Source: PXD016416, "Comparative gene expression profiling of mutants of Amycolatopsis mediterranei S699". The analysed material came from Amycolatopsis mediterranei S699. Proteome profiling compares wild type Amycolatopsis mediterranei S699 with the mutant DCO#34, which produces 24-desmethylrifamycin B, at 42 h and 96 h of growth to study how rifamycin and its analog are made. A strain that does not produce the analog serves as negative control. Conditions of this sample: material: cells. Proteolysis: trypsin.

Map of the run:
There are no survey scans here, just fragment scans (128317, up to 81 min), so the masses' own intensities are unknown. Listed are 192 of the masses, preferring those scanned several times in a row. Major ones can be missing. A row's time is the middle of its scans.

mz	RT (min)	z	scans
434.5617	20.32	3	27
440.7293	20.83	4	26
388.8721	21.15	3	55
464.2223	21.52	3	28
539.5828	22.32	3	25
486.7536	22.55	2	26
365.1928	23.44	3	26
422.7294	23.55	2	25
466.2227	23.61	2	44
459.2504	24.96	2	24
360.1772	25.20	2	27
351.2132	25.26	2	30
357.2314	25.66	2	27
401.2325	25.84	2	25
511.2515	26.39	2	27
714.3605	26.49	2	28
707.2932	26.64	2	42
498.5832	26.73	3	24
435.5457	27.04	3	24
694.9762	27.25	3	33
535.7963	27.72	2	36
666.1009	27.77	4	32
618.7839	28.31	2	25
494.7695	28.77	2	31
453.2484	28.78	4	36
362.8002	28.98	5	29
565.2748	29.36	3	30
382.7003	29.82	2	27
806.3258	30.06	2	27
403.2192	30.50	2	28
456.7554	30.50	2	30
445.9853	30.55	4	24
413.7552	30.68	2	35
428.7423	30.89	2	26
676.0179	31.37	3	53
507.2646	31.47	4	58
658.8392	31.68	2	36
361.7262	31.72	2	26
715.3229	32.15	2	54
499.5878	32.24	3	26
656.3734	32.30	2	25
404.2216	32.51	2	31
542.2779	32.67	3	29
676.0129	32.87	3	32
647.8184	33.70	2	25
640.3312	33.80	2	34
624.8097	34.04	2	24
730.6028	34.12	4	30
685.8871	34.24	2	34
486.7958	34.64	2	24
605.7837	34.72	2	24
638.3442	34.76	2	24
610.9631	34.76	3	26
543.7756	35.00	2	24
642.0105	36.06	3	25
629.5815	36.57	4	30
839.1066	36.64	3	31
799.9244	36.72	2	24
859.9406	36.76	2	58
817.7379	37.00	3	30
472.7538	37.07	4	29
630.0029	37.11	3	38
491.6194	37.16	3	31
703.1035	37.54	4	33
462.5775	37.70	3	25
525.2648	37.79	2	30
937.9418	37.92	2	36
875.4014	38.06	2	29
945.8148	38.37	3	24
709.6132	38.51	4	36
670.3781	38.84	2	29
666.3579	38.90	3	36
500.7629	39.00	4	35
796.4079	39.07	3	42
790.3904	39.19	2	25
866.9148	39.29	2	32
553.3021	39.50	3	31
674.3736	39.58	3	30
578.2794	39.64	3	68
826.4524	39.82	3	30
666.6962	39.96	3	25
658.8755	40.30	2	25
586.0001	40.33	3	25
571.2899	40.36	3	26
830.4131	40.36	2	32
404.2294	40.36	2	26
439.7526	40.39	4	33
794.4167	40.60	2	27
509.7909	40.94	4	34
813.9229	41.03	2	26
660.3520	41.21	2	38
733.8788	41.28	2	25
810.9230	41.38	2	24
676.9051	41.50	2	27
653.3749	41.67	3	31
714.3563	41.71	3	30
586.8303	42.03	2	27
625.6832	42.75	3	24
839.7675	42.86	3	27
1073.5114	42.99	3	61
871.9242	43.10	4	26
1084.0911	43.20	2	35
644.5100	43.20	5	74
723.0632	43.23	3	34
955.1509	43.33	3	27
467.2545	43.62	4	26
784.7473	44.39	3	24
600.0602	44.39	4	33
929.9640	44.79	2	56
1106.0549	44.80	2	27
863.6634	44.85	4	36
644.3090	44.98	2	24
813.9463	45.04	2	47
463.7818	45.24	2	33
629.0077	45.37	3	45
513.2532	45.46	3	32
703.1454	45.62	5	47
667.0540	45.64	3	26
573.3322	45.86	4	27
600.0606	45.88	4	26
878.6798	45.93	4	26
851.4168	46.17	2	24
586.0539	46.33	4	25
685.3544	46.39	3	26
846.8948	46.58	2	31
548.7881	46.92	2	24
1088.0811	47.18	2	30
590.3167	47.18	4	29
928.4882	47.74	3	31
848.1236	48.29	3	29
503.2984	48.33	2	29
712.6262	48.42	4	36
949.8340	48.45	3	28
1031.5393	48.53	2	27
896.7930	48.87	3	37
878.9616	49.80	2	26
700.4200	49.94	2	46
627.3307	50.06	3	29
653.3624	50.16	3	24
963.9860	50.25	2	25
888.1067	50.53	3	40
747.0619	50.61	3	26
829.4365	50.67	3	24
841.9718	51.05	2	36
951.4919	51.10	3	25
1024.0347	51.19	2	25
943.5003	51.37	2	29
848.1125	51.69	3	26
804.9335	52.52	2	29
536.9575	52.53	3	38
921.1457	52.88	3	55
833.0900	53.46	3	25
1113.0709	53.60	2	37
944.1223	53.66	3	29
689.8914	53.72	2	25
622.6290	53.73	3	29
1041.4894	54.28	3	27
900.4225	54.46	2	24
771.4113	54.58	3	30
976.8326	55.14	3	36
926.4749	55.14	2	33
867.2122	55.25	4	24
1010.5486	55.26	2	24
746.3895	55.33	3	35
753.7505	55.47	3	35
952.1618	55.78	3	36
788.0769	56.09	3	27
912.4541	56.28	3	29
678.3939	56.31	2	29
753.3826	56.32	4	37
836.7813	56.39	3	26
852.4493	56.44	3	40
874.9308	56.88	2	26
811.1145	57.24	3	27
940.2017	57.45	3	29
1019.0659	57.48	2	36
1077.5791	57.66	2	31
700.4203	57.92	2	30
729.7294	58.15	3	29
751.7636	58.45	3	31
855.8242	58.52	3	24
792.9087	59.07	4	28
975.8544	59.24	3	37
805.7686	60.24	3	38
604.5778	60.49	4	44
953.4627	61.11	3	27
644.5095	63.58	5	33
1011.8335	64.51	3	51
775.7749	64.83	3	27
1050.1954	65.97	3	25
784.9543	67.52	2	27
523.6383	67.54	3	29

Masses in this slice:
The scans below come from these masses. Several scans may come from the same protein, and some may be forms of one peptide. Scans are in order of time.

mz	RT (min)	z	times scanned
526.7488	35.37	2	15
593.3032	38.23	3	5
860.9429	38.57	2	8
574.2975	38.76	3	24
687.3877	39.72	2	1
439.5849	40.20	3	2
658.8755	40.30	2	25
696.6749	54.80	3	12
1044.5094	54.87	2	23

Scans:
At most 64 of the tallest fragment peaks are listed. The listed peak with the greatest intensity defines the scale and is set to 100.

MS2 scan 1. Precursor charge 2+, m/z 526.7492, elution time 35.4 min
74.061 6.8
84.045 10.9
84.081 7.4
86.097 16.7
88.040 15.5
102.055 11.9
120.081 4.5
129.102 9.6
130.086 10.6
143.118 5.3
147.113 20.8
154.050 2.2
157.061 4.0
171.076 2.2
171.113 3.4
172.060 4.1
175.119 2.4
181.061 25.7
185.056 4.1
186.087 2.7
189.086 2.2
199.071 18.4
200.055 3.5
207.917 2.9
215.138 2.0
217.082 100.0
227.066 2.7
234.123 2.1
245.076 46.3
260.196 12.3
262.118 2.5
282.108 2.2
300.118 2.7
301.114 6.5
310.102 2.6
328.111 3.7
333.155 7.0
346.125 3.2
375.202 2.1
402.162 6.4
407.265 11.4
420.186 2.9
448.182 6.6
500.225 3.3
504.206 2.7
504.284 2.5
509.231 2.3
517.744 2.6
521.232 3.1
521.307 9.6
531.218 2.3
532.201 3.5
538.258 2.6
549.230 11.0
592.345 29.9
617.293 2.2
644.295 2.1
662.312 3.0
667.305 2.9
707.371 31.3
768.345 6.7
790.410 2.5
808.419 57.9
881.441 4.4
Fragment assignments: 147.113 is y1 +K, 260.196 is y2 +L, 407.265 is y3 +F, 521.307 is y4 +N, 592.345 is y5 +A, 707.371 is y6 +D, 808.419 is y7 +T, 245.076 is b2 +DE, 346.125 is b3 +T, 129.102 is y1-18, 130.086 is y1-17, 504.284 is y4-17, 790.410 is y7-18, 227.066 is b2-18, 328.111 is b3-18, 88.040 is a1, 217.082 is a2, 517.744 is prec-18(2+), 186.087 is int(AN), 234.123 is int(NF-28), 262.118 is int(NF), 301.114 is int(DAN), 333.155 is int(ANF), 375.202 is int(NFL), 402.162 is int(TDAN), 448.182 is int(DANF), 74.061 is immonium T, 84.045 is immonium E-18, 84.081 is immonium K-17, 86.097 is immonium L/I, 102.055 is immonium E, 120.081 is immonium F
Peptide call: DETDANFLK
How sure: firm, 99%
Source protein: Dipeptide/oligopeptide ABC transporter periplasmic protein (RAM_41245, A0A9R0P5V1)

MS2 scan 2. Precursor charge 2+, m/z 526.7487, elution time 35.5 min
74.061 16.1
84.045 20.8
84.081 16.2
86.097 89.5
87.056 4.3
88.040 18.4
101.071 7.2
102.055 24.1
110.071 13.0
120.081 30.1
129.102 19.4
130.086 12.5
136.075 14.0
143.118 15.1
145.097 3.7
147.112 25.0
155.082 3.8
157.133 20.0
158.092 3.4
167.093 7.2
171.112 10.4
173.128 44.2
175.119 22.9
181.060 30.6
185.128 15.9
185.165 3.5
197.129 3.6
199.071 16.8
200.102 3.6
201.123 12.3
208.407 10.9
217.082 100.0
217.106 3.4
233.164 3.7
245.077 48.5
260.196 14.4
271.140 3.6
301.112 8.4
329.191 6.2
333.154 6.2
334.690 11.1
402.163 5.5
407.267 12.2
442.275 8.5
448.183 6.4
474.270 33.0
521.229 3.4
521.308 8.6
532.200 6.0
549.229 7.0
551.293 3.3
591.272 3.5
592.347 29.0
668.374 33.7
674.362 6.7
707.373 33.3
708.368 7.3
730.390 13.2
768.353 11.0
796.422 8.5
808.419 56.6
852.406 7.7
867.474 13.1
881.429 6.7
The same precursor as scan 1 and at about the same time. Shared peaks include scan 1's b2, y1, y2, y3, y4, y5, y6 and y7.
Fragment assignments: 147.112 is y1 +K, 260.196 is y2 +L, 407.267 is y3 +F, 521.308 is y4 +N, 592.347 is y5 +A, 707.373 is y6 +D, 808.419 is y7 +T, 245.077 is b2 +DE, 129.102 is y1-18, 130.086 is y1-17, 88.040 is a1, 217.082 is a2, 301.112 is int(DAN), 333.154 is int(ANF), 402.163 is int(TDAN), 448.183 is int(DANF), 74.061 is immonium T, 84.045 is immonium E-18, 84.081 is immonium K-17, 86.097 is immonium L/I, 87.056 is immonium N, 102.055 is immonium E, 120.081 is immonium F
Peptide call: DETDANFLK
How sure: firm, 99%
Source protein: Dipeptide/oligopeptide ABC transporter periplasmic protein (RAM_41245, A0A9R0P5V1)

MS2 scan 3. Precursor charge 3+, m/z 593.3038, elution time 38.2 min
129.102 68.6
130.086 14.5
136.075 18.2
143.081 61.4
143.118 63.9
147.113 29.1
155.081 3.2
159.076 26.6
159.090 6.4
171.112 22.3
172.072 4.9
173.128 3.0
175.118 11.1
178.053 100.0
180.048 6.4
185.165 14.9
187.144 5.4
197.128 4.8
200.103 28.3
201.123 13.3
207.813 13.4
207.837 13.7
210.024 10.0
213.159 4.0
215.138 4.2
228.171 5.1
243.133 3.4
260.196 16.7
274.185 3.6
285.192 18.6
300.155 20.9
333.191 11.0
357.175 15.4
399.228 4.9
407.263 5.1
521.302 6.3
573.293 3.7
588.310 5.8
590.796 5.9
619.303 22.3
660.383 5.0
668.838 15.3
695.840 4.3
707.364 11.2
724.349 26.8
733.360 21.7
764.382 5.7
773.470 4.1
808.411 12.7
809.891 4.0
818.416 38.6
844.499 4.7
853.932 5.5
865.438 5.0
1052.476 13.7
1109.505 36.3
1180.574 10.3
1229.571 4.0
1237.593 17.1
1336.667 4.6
Fragment assignments: 147.113 is y1 +K, 260.196 is y2 +L, 407.263 is y3 +F, 521.302 is y4 +N, 707.364 is y6 +DA, 808.411 is y7 +T, 1109.505 is y9 +D[+57.0215]E, 1237.593 is y10 +K, 619.303 is y10(2+), 1336.667 is y11 +V, 668.838 is y11(2+), 733.360 is y12(2+) +E, 818.416 is y14(2+) +GI, 853.932 is y15(2+) +A, 143.081 is b2 +AA, 200.103 is b3 +G, 129.102 is y1-18, 130.086 is y1-17, 724.349 is y12-18(2+), 809.891 is y14-17(2+), 300.155 is int(GIE)
Peptide call: AAGIEVKD[+57.0215]ETDANFLK
How sure: speculative, 25%
Other contenders: AAGIEVKDE[+57.0215]TDANFLK - speculative, 25%; AAGIEVKDETD[+57.0215]ANFLK - speculative, 20%
The peaks do not settle the modification site.
Source protein: Dipeptide/oligopeptide ABC transporter periplasmic protein (RAM_41245, A0A9R0P5V1), if the peptide is right

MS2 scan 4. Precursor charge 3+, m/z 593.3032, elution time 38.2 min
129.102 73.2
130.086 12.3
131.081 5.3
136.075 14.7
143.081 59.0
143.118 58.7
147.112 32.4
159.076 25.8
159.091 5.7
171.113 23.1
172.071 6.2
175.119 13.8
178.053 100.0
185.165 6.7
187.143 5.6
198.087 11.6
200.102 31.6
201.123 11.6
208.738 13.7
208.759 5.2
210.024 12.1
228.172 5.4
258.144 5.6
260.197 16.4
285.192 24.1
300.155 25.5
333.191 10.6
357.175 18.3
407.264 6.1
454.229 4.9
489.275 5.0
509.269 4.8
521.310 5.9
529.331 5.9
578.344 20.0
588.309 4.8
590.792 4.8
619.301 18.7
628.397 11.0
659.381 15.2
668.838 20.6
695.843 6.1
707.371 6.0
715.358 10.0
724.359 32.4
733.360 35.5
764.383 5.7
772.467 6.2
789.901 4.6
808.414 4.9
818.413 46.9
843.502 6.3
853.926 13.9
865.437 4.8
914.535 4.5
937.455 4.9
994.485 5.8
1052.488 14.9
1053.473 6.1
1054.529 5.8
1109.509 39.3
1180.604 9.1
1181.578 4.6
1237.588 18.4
Fragment assignments: 147.112 is y1 +K, 260.197 is y2 +L, 407.264 is y3 +F, 521.310 is y4 +N, 707.371 is y6 +DA, 808.414 is y7 +T, 937.455 is y8 +E, 1109.509 is y9 +D[+57.0215], 1237.588 is y10 +K, 619.301 is y10(2+), 668.838 is y11(2+) +V, 733.360 is y12(2+) +E, 789.901 is y13(2+) +I, 818.413 is y14(2+) +G, 853.926 is y15(2+) +A, 143.081 is b2 +AA, 200.102 is b3 +G, 129.102 is y1-18, 130.086 is y1-17, 724.359 is y12-18(2+), 300.155 is int(GIE)
Peptide call: AAGIEVKD[+57.0215]ETDANFLK
How sure: speculative, 30%
Other contenders: AAGIEVKDE[+57.0215]TDANFLK - speculative, 25%; AAGIEVKDETD[+57.0215]ANFLK - speculative, 10%
The peaks do not settle the modification site.
Source protein: Dipeptide/oligopeptide ABC transporter periplasmic protein (RAM_41245, A0A9R0P5V1), if the peptide is right

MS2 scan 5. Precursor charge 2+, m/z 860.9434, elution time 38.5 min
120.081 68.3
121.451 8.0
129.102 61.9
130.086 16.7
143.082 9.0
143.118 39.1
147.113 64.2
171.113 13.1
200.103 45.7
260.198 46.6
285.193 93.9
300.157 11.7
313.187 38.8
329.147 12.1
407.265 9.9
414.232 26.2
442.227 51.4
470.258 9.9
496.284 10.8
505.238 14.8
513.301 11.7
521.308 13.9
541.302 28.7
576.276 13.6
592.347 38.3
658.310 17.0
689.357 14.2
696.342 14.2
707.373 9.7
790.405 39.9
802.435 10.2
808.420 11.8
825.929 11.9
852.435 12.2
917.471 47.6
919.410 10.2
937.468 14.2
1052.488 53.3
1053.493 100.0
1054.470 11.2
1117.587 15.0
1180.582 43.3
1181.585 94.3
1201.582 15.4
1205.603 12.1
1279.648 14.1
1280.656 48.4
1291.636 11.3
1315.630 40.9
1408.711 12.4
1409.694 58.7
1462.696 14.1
Against scan 1, this peptide measures about 668.39 Da heavier. The peaks in common include scan 1's y1, y2, y3, y4, y5, y6 and y7.
Fragment assignments: 147.113 is y1 +K, 260.198 is y2 +L, 407.265 is y3 +F, 521.308 is y4 +N, 592.347 is y5 +A, 707.373 is y6 +D, 808.420 is y7 +T, 937.468 is y8 +E, 1052.488 is y9 +D, 1180.582 is y10 +K, 1279.648 is y11 +V, 1408.711 is y12 +E, 143.082 is b2 +AA, 200.103 is b3 +G, 313.187 is b4 +I, 442.227 is b5 +E, 541.302 is b6 +V, 129.102 is y1-18, 130.086 is y1-17, 689.357 is y6-18, 790.405 is y7-18, 696.342 is y12-17(2+), 285.193 is a4, 414.232 is a5, 513.301 is a6, 852.435 is prec-17(2+), 143.118 is int(GI-28), 171.113 is int(GI), 300.157 is int(GIE), 120.081 is immonium F
Peptide call: AAGIEVKDETDANFLK
How sure: firm, 99%
Source protein: Dipeptide/oligopeptide ABC transporter periplasmic protein (RAM_41245, A0A9R0P5V1)

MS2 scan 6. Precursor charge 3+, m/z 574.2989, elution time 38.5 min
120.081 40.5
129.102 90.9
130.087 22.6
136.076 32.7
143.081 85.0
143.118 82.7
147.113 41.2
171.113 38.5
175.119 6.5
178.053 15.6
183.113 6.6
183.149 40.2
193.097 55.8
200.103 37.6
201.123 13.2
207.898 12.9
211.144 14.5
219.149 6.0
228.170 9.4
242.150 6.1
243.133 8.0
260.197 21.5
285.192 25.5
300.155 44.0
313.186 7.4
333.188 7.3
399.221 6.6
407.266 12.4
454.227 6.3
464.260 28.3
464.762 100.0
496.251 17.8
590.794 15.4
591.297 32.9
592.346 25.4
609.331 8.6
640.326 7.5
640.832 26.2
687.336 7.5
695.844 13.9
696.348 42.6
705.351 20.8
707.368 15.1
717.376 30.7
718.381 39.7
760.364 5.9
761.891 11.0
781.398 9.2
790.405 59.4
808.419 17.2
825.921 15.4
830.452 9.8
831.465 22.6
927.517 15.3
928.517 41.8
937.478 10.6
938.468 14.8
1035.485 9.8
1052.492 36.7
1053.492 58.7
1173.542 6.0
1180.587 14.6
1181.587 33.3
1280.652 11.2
The same neutral mass as scan 5, at another charge and at about the same time. The peaks in common include scan 5's y2, y3, y5, y6, y7, y8, y9 and y10.
Fragment assignments: 147.113 is y1 +K, 260.197 is y2 +L, 407.266 is y3 +F, 592.346 is y5 +AN, 707.368 is y6 +D, 808.419 is y7 +T, 937.478 is y8 +E, 1052.492 is y9 +D, 1180.587 is y10 +K, 590.794 is y10(2+), 640.326 is y11(2+) +V, 143.081 is b2 +AA, 200.103 is b3 +G, 313.186 is b4 +I, 129.102 is y1-18, 130.087 is y1-17, 790.405 is y7-18, 695.844 is y12-18(2+), 696.348 is y12-17(2+), 781.398 is y14-17(2+), 285.192 is a4, 242.150 is int(AGI), 300.155 is int(GIE), 399.221 is int(GIEV), 120.081 is immonium F
Peptide call: AAGIEVKDETDANFLK
How sure: firm, 99%
Source protein: Dipeptide/oligopeptide ABC transporter periplasmic protein (RAM_41245, A0A9R0P5V1)

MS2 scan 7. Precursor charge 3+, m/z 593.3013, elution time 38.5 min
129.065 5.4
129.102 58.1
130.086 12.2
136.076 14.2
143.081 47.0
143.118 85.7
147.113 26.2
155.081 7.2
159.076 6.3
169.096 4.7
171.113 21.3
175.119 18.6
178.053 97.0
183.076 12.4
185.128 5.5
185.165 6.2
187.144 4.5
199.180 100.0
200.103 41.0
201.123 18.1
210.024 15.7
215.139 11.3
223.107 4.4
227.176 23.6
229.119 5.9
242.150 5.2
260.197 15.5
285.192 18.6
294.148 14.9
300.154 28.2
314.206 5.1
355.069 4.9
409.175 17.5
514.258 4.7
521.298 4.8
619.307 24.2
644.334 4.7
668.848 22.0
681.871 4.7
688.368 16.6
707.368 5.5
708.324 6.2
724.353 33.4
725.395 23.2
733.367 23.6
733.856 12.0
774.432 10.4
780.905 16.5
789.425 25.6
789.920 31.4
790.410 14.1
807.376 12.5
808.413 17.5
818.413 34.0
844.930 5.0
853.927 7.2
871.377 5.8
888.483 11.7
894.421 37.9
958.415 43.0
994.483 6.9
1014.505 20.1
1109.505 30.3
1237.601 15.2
Against scan 6, this peptide measures about 57.01 Da heavier. Shared peaks include scan 6's b2, b3, y1, y2, y6 and y7. Moved by the same mass, divided by the ion's charge: scan 6's y8 to 994.483, y9 to 1109.505, y10 to 1237.601, y10(2+) to 619.307.
Fragment assignments: 147.113 is y1 +K, 260.197 is y2 +L, 521.298 is y4 +NF, 707.368 is y6 +DA, 808.413 is y7 +T, 994.483 is y8 +E[+57.0215], 1109.505 is y9 +D, 1237.601 is y10 +K, 619.307 is y10(2+), 668.848 is y11(2+) +V, 733.367 is y12(2+) +E, 818.413 is y14(2+) +GI, 853.927 is y15(2+) +A, 143.081 is b2 +AA, 200.103 is b3 +G, 129.102 is y1-18, 130.086 is y1-17, 790.410 is y7-18, 724.353 is y12-18(2+), 780.905 is y13-18(2+), 844.930 is y15-18(2+), 242.150 is int(AGI), 300.154 is int(GIE)
Peptide call: AAGIEVKDE[+57.0215]TDANFLK
How sure: fair, 80%
Other contenders: AAGIEVKD[+57.0215]ETDANFLK - speculative, 5%
The peaks do not settle the modification site.
Source protein: Dipeptide/oligopeptide ABC transporter periplasmic protein (RAM_41245, A0A9R0P5V1)

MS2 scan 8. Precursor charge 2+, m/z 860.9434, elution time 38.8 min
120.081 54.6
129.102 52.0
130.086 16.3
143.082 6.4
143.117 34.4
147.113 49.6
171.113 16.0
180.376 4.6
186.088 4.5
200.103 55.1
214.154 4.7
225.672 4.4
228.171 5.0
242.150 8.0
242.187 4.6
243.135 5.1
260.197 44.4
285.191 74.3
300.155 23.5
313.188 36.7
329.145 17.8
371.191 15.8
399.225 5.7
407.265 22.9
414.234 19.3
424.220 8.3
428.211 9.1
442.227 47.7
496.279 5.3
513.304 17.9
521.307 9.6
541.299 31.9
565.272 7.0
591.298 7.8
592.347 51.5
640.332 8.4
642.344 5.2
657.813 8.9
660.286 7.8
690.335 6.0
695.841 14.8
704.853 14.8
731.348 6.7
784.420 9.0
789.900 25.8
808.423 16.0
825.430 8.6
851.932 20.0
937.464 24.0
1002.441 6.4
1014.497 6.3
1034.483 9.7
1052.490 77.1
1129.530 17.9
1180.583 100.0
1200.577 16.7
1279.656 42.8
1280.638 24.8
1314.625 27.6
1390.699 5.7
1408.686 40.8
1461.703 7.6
Same precursor as scan 5 and at about the same time. The peaks in common include that scan's y4, y5, y7, y8, y9, y10, y11 and y12.
Fragment assignments: 147.113 is y1 +K, 260.197 is y2 +L, 407.265 is y3 +F, 521.307 is y4 +N, 592.347 is y5 +A, 808.423 is y7 +TD, 937.464 is y8 +E, 1052.490 is y9 +D, 1180.583 is y10 +K, 1279.656 is y11 +V, 640.332 is y11(2+), 1408.686 is y12 +E, 704.853 is y12(2+), 789.900 is y14(2+) +GI, 825.430 is y15(2+) +A, 143.082 is b2 +AA, 200.103 is b3 +G, 313.188 is b4 +I, 442.227 is b5 +E, 541.299 is b6 +V, 784.420 is b8 +KD, 1129.530 is b11 +ETD, 565.272 is b11(2+), 1200.577 is b12 +A, 1314.625 is b13 +N, 657.813 is b13(2+), 731.348 is b14(2+) +F, 129.102 is y1-18, 130.086 is y1-17, 242.187 is y2-18, 1034.483 is y9-18, 1390.699 is y12-18, 695.841 is y12-18(2+), 424.220 is b5-18, 285.191 is a4, 414.234 is a5, 513.304 is a6, 851.932 is prec-18(2+), 143.117 is int(GI-28), 171.113 is int(GI), 186.088 is int(AN), 228.171 is int(VK), 242.150 is int(AGI), 243.135 is int(IE), 300.155 is int(GIE), 371.191 is int(AGIE), 399.225 is int(GIEV), 120.081 is immonium F
Peptide call: AAGIEVKDETDANFLK
How sure: firm, 99%
Source protein: Dipeptide/oligopeptide ABC transporter periplasmic protein (RAM_41245, A0A9R0P5V1)

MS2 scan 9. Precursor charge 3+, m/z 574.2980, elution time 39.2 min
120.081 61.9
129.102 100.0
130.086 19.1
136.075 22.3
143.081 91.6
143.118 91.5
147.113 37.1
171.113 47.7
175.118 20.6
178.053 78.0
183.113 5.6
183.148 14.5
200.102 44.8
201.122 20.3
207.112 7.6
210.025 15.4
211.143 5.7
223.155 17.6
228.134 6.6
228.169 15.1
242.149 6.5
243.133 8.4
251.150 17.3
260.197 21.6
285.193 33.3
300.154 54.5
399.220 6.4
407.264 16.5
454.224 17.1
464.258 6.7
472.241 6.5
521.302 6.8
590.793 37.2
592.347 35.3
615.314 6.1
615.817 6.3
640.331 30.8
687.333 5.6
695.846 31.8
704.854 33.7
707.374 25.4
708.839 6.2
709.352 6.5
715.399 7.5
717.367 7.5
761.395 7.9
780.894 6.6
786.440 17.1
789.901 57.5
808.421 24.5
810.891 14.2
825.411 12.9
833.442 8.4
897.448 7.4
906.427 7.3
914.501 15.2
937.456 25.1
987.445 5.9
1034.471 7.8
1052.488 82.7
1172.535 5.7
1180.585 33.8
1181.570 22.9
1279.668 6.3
Same neutral mass as scan 5, in a different charge state. The peaks in common include scan 5's y4, y5, y6, y7, y8, y9, y10 and y11.
Fragment assignments: 147.113 is y1 +K, 260.197 is y2 +L, 407.264 is y3 +F, 521.302 is y4 +N, 592.347 is y5 +A, 707.374 is y6 +D, 808.421 is y7 +T, 937.456 is y8 +E, 1052.488 is y9 +D, 1180.585 is y10 +K, 590.793 is y10(2+), 1279.668 is y11 +V, 640.331 is y11(2+), 704.854 is y12(2+) +E, 761.395 is y13(2+) +I, 789.901 is y14(2+) +G, 825.411 is y15(2+) +A, 143.081 is b2 +AA, 200.102 is b3 +G, 129.102 is y1-18, 130.086 is y1-17, 1034.471 is y9-18, 695.846 is y12-18(2+), 780.894 is y14-18(2+), 143.118 is int(GI-28), 171.113 is int(GI), 228.169 is int(VK), 242.149 is int(AGI), 243.133 is int(IE), 300.154 is int(GIE), 399.220 is int(GIEV), 472.241 is int(EVKD), 120.081 is immonium F
Peptide call: AAGIEVKDETDANFLK
How sure: firm, 99%
Source protein: Dipeptide/oligopeptide ABC transporter periplasmic protein (RAM_41245, A0A9R0P5V1)

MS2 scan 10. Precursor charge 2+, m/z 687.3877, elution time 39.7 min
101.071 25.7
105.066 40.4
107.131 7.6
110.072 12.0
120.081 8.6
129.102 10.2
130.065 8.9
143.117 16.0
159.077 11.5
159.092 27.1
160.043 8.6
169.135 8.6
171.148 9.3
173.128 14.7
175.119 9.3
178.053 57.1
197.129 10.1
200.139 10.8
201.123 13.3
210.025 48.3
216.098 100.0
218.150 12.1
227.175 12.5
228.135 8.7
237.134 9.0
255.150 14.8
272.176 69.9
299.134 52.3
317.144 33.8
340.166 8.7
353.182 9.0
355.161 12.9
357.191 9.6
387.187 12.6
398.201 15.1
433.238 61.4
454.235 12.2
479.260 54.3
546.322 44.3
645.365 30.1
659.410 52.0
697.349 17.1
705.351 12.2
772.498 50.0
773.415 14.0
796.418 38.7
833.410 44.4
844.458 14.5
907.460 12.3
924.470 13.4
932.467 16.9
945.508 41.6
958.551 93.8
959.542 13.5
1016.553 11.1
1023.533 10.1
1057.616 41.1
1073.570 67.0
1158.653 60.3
Fragment assignments: 218.150 is y2 +AK, 433.238 is y4 +SQ, 546.322 is y5 +I, 659.410 is y6 +I, 772.498 is y7 +I, 958.551 is y8 +E[+57.0215], 1057.616 is y9 +V, 1158.653 is y10 +T, 216.098 is b2 +SQ, 317.144 is b3 +T, 129.102 is y1-18, 200.139 is y2-18, 201.123 is y2-17, 299.134 is b3-18, 398.201 is b4-18, 697.349 is b6-18, 227.175 is int(II), 387.187 is int(TVE[+57.0215]), 101.071 is immonium Q
Peptide call: SQTVE[+57.0215]IIISQAK
How sure: good, 90%
Source protein: Dipeptide/oligopeptide ABC transporter periplasmic protein (RAM_41245, A0A9R0P5V1)

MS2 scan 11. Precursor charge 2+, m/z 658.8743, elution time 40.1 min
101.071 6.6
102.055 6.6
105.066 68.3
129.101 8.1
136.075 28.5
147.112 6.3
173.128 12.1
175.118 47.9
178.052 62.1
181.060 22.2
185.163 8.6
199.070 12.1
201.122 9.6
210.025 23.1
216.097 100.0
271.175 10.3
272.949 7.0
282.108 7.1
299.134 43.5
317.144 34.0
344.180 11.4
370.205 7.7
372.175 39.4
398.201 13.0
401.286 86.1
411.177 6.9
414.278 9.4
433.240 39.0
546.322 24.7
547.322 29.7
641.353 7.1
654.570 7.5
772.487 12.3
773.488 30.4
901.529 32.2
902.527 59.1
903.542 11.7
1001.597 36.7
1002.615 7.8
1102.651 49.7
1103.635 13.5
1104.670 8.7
Relative to scan 10, this peptide measures about 57.03 Da lighter. Recurring here: scan 10's b2, b3, y4, y5 and y7. Shifted by that mass: that scan's y8 to 901.529.
Fragment assignments: 147.112 is y1 +K, 433.240 is y4 +SQA, 546.322 is y5 +I, 772.487 is y7 +II, 901.529 is y8 +E, 216.097 is b2 +SQ, 317.144 is b3 +T, 129.101 is y1-18, 201.122 is y2-17, 199.070 is b2-17, 299.134 is b3-18, 398.201 is b4-18, 101.071 is immonium Q, 102.055 is immonium E
Peptide call: SQTVEIIISQAK
How sure: firm, 99%
Source protein: Dipeptide/oligopeptide ABC transporter periplasmic protein (RAM_41245, A0A9R0P5V1)

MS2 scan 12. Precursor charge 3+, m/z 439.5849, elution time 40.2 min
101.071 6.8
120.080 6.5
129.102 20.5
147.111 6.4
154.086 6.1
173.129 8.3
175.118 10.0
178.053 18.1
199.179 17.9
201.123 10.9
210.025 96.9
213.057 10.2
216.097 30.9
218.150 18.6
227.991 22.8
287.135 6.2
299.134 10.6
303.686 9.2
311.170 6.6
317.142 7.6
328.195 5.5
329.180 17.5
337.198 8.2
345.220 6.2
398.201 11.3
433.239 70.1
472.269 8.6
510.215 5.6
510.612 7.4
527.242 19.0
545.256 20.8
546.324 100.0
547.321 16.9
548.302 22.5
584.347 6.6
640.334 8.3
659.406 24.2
The same neutral mass as scan 11, at another charge and at about the same time. Shared peaks include scan 11's b2, b3, y1, y4 and y5.
Fragment assignments: 147.111 is y1 +K, 218.150 is y2 +A, 433.239 is y4 +SQ, 546.324 is y5 +I, 659.406 is y6 +I, 216.097 is b2 +SQ, 317.142 is b3 +T, 545.256 is b5 +VE, 129.102 is y1-18, 201.123 is y2-17, 328.195 is y3-18, 329.180 is y3-17, 299.134 is b3-18, 398.201 is b4-18, 527.242 is b5-18, 640.334 is b6-18, 287.135 is int(SQA), 101.071 is immonium Q
Peptide call: SQTVEIIISQAK
How sure: firm, 99%
Source protein: Dipeptide/oligopeptide ABC transporter periplasmic protein (RAM_41245, A0A9R0P5V1)

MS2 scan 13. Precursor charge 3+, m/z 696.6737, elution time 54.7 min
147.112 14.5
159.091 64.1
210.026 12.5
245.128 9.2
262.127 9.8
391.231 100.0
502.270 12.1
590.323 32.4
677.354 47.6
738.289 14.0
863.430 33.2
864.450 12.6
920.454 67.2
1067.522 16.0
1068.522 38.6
Fragment assignments: 147.112 is y1 +K, 391.231 is y3 +PF, 590.323 is y5 +AQ, 677.354 is y6 +S, 863.430 is y7 +W, 920.454 is y8 +G, 1067.522 is y9 +F, 738.289 is b7, 245.128 is int(PF), 159.091 is immonium W
Peptide call: VSTGDYDVALFGWSAQPFK
How sure: good, 90%
Source protein: Dipeptide/oligopeptide ABC transporter periplasmic protein (RAM_41245, A0A9R0P5V1)

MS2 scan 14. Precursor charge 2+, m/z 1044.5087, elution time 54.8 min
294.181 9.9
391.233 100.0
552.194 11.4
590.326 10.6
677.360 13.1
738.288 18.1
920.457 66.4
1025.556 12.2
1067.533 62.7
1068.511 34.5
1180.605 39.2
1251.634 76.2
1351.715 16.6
The same neutral mass as scan 13, at another charge and at about the same time. The peaks in common include that scan's b7, y3, y5, y6, y8 and y9.
Fragment assignments: 294.181 is y2 +FK, 391.233 is y3 +P, 590.326 is y5 +AQ, 677.360 is y6 +S, 920.457 is y8 +GW, 1067.533 is y9 +F, 1180.605 is y10 +L, 1251.634 is y11 +A, 738.288 is b7
Peptide call: VSTGDYDVALFGWSAQPFK
How sure: firm, 99%
Source protein: Dipeptide/oligopeptide ABC transporter periplasmic protein (RAM_41245, A0A9R0P5V1)

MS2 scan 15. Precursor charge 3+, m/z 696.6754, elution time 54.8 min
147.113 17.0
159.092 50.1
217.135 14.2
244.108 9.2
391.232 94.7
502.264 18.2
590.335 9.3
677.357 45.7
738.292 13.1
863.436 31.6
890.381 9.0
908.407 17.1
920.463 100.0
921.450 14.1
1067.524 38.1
The same neutral mass as scan 14, at another charge and at about the same time. The peaks in common include that scan's b7, y3, y5, y6, y8 and y9.
Fragment assignments: 147.113 is y1 +K, 391.232 is y3 +PF, 590.335 is y5 +AQ, 677.357 is y6 +S, 863.436 is y7 +W, 920.463 is y8 +G, 1067.524 is y9 +F, 738.292 is b7, 908.407 is b9 +VA, 502.264 is y4-17, 890.381 is b9-18, 244.108 is int(GW), 159.092 is immonium W
Peptide call: VSTGDYDVALFGWSAQPFK
How sure: firm, 99%
Source protein: Dipeptide/oligopeptide ABC transporter periplasmic protein (RAM_41245, A0A9R0P5V1)

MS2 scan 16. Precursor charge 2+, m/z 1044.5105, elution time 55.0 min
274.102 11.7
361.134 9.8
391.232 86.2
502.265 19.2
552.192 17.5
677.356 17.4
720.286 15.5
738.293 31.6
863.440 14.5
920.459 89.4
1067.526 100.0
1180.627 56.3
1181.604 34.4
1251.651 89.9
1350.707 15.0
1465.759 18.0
The same neutral mass as scan 15, at another charge and at about the same time. The peaks in common include scan 15's b7, y3, y6, y7, y8 and y9.
Fragment assignments: 391.232 is y3 +PFK, 677.356 is y6 +SAQ, 863.440 is y7 +W, 920.459 is y8 +G, 1067.526 is y9 +F, 1180.627 is y10 +L, 1251.651 is y11 +A, 1350.707 is y12 +V, 1465.759 is y13 +D, 738.293 is b7, 502.265 is y4-17, 720.286 is b7-18, 274.102 is int(TGD), 361.134 is int(STGD)
Peptide call: VSTGDYDVALFGWSAQPFK
How sure: firm, 99%
Source protein: Dipeptide/oligopeptide ABC transporter periplasmic protein (RAM_41245, A0A9R0P5V1)

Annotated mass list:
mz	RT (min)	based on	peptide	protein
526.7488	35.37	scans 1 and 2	DETDANFLK	Dipeptide/oligopeptide ABC transporter periplasmic protein (A0A9R0P5V1)
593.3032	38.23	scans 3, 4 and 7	AAGIEVKDE[+57.0215]TDANFLK (site uncertain)	Dipeptide/oligopeptide ABC transporter periplasmic protein (A0A9R0P5V1)
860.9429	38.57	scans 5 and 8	AAGIEVKDETDANFLK	Dipeptide/oligopeptide ABC transporter periplasmic protein (A0A9R0P5V1)
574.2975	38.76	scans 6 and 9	AAGIEVKDETDANFLK	Dipeptide/oligopeptide ABC transporter periplasmic protein (A0A9R0P5V1)
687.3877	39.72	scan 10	SQTVE[+57.0215]IIISQAK	Dipeptide/oligopeptide ABC transporter periplasmic protein (A0A9R0P5V1)
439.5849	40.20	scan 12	SQTVEIIISQAK	Dipeptide/oligopeptide ABC transporter periplasmic protein (A0A9R0P5V1)
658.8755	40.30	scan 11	SQTVEIIISQAK	Dipeptide/oligopeptide ABC transporter periplasmic protein (A0A9R0P5V1)
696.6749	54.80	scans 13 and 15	VSTGDYDVALFGWSAQPFK	Dipeptide/oligopeptide ABC transporter periplasmic protein (A0A9R0P5V1)
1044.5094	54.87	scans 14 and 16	VSTGDYDVALFGWSAQPFK	Dipeptide/oligopeptide ABC transporter periplasmic protein (A0A9R0P5V1)

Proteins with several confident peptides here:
- Scans 1, 2, 5, 6, 7, 8, 9, 10, 11, 12, 13, 14, 15 and 16: 4 peptides of Dipeptide/oligopeptide ABC transporter periplasmic protein (RAM_41245, A0A9R0P5V1). These scans cover residues 449-476 and 480-498 of its 594 residues. Scans 3 and 4 may belong here too.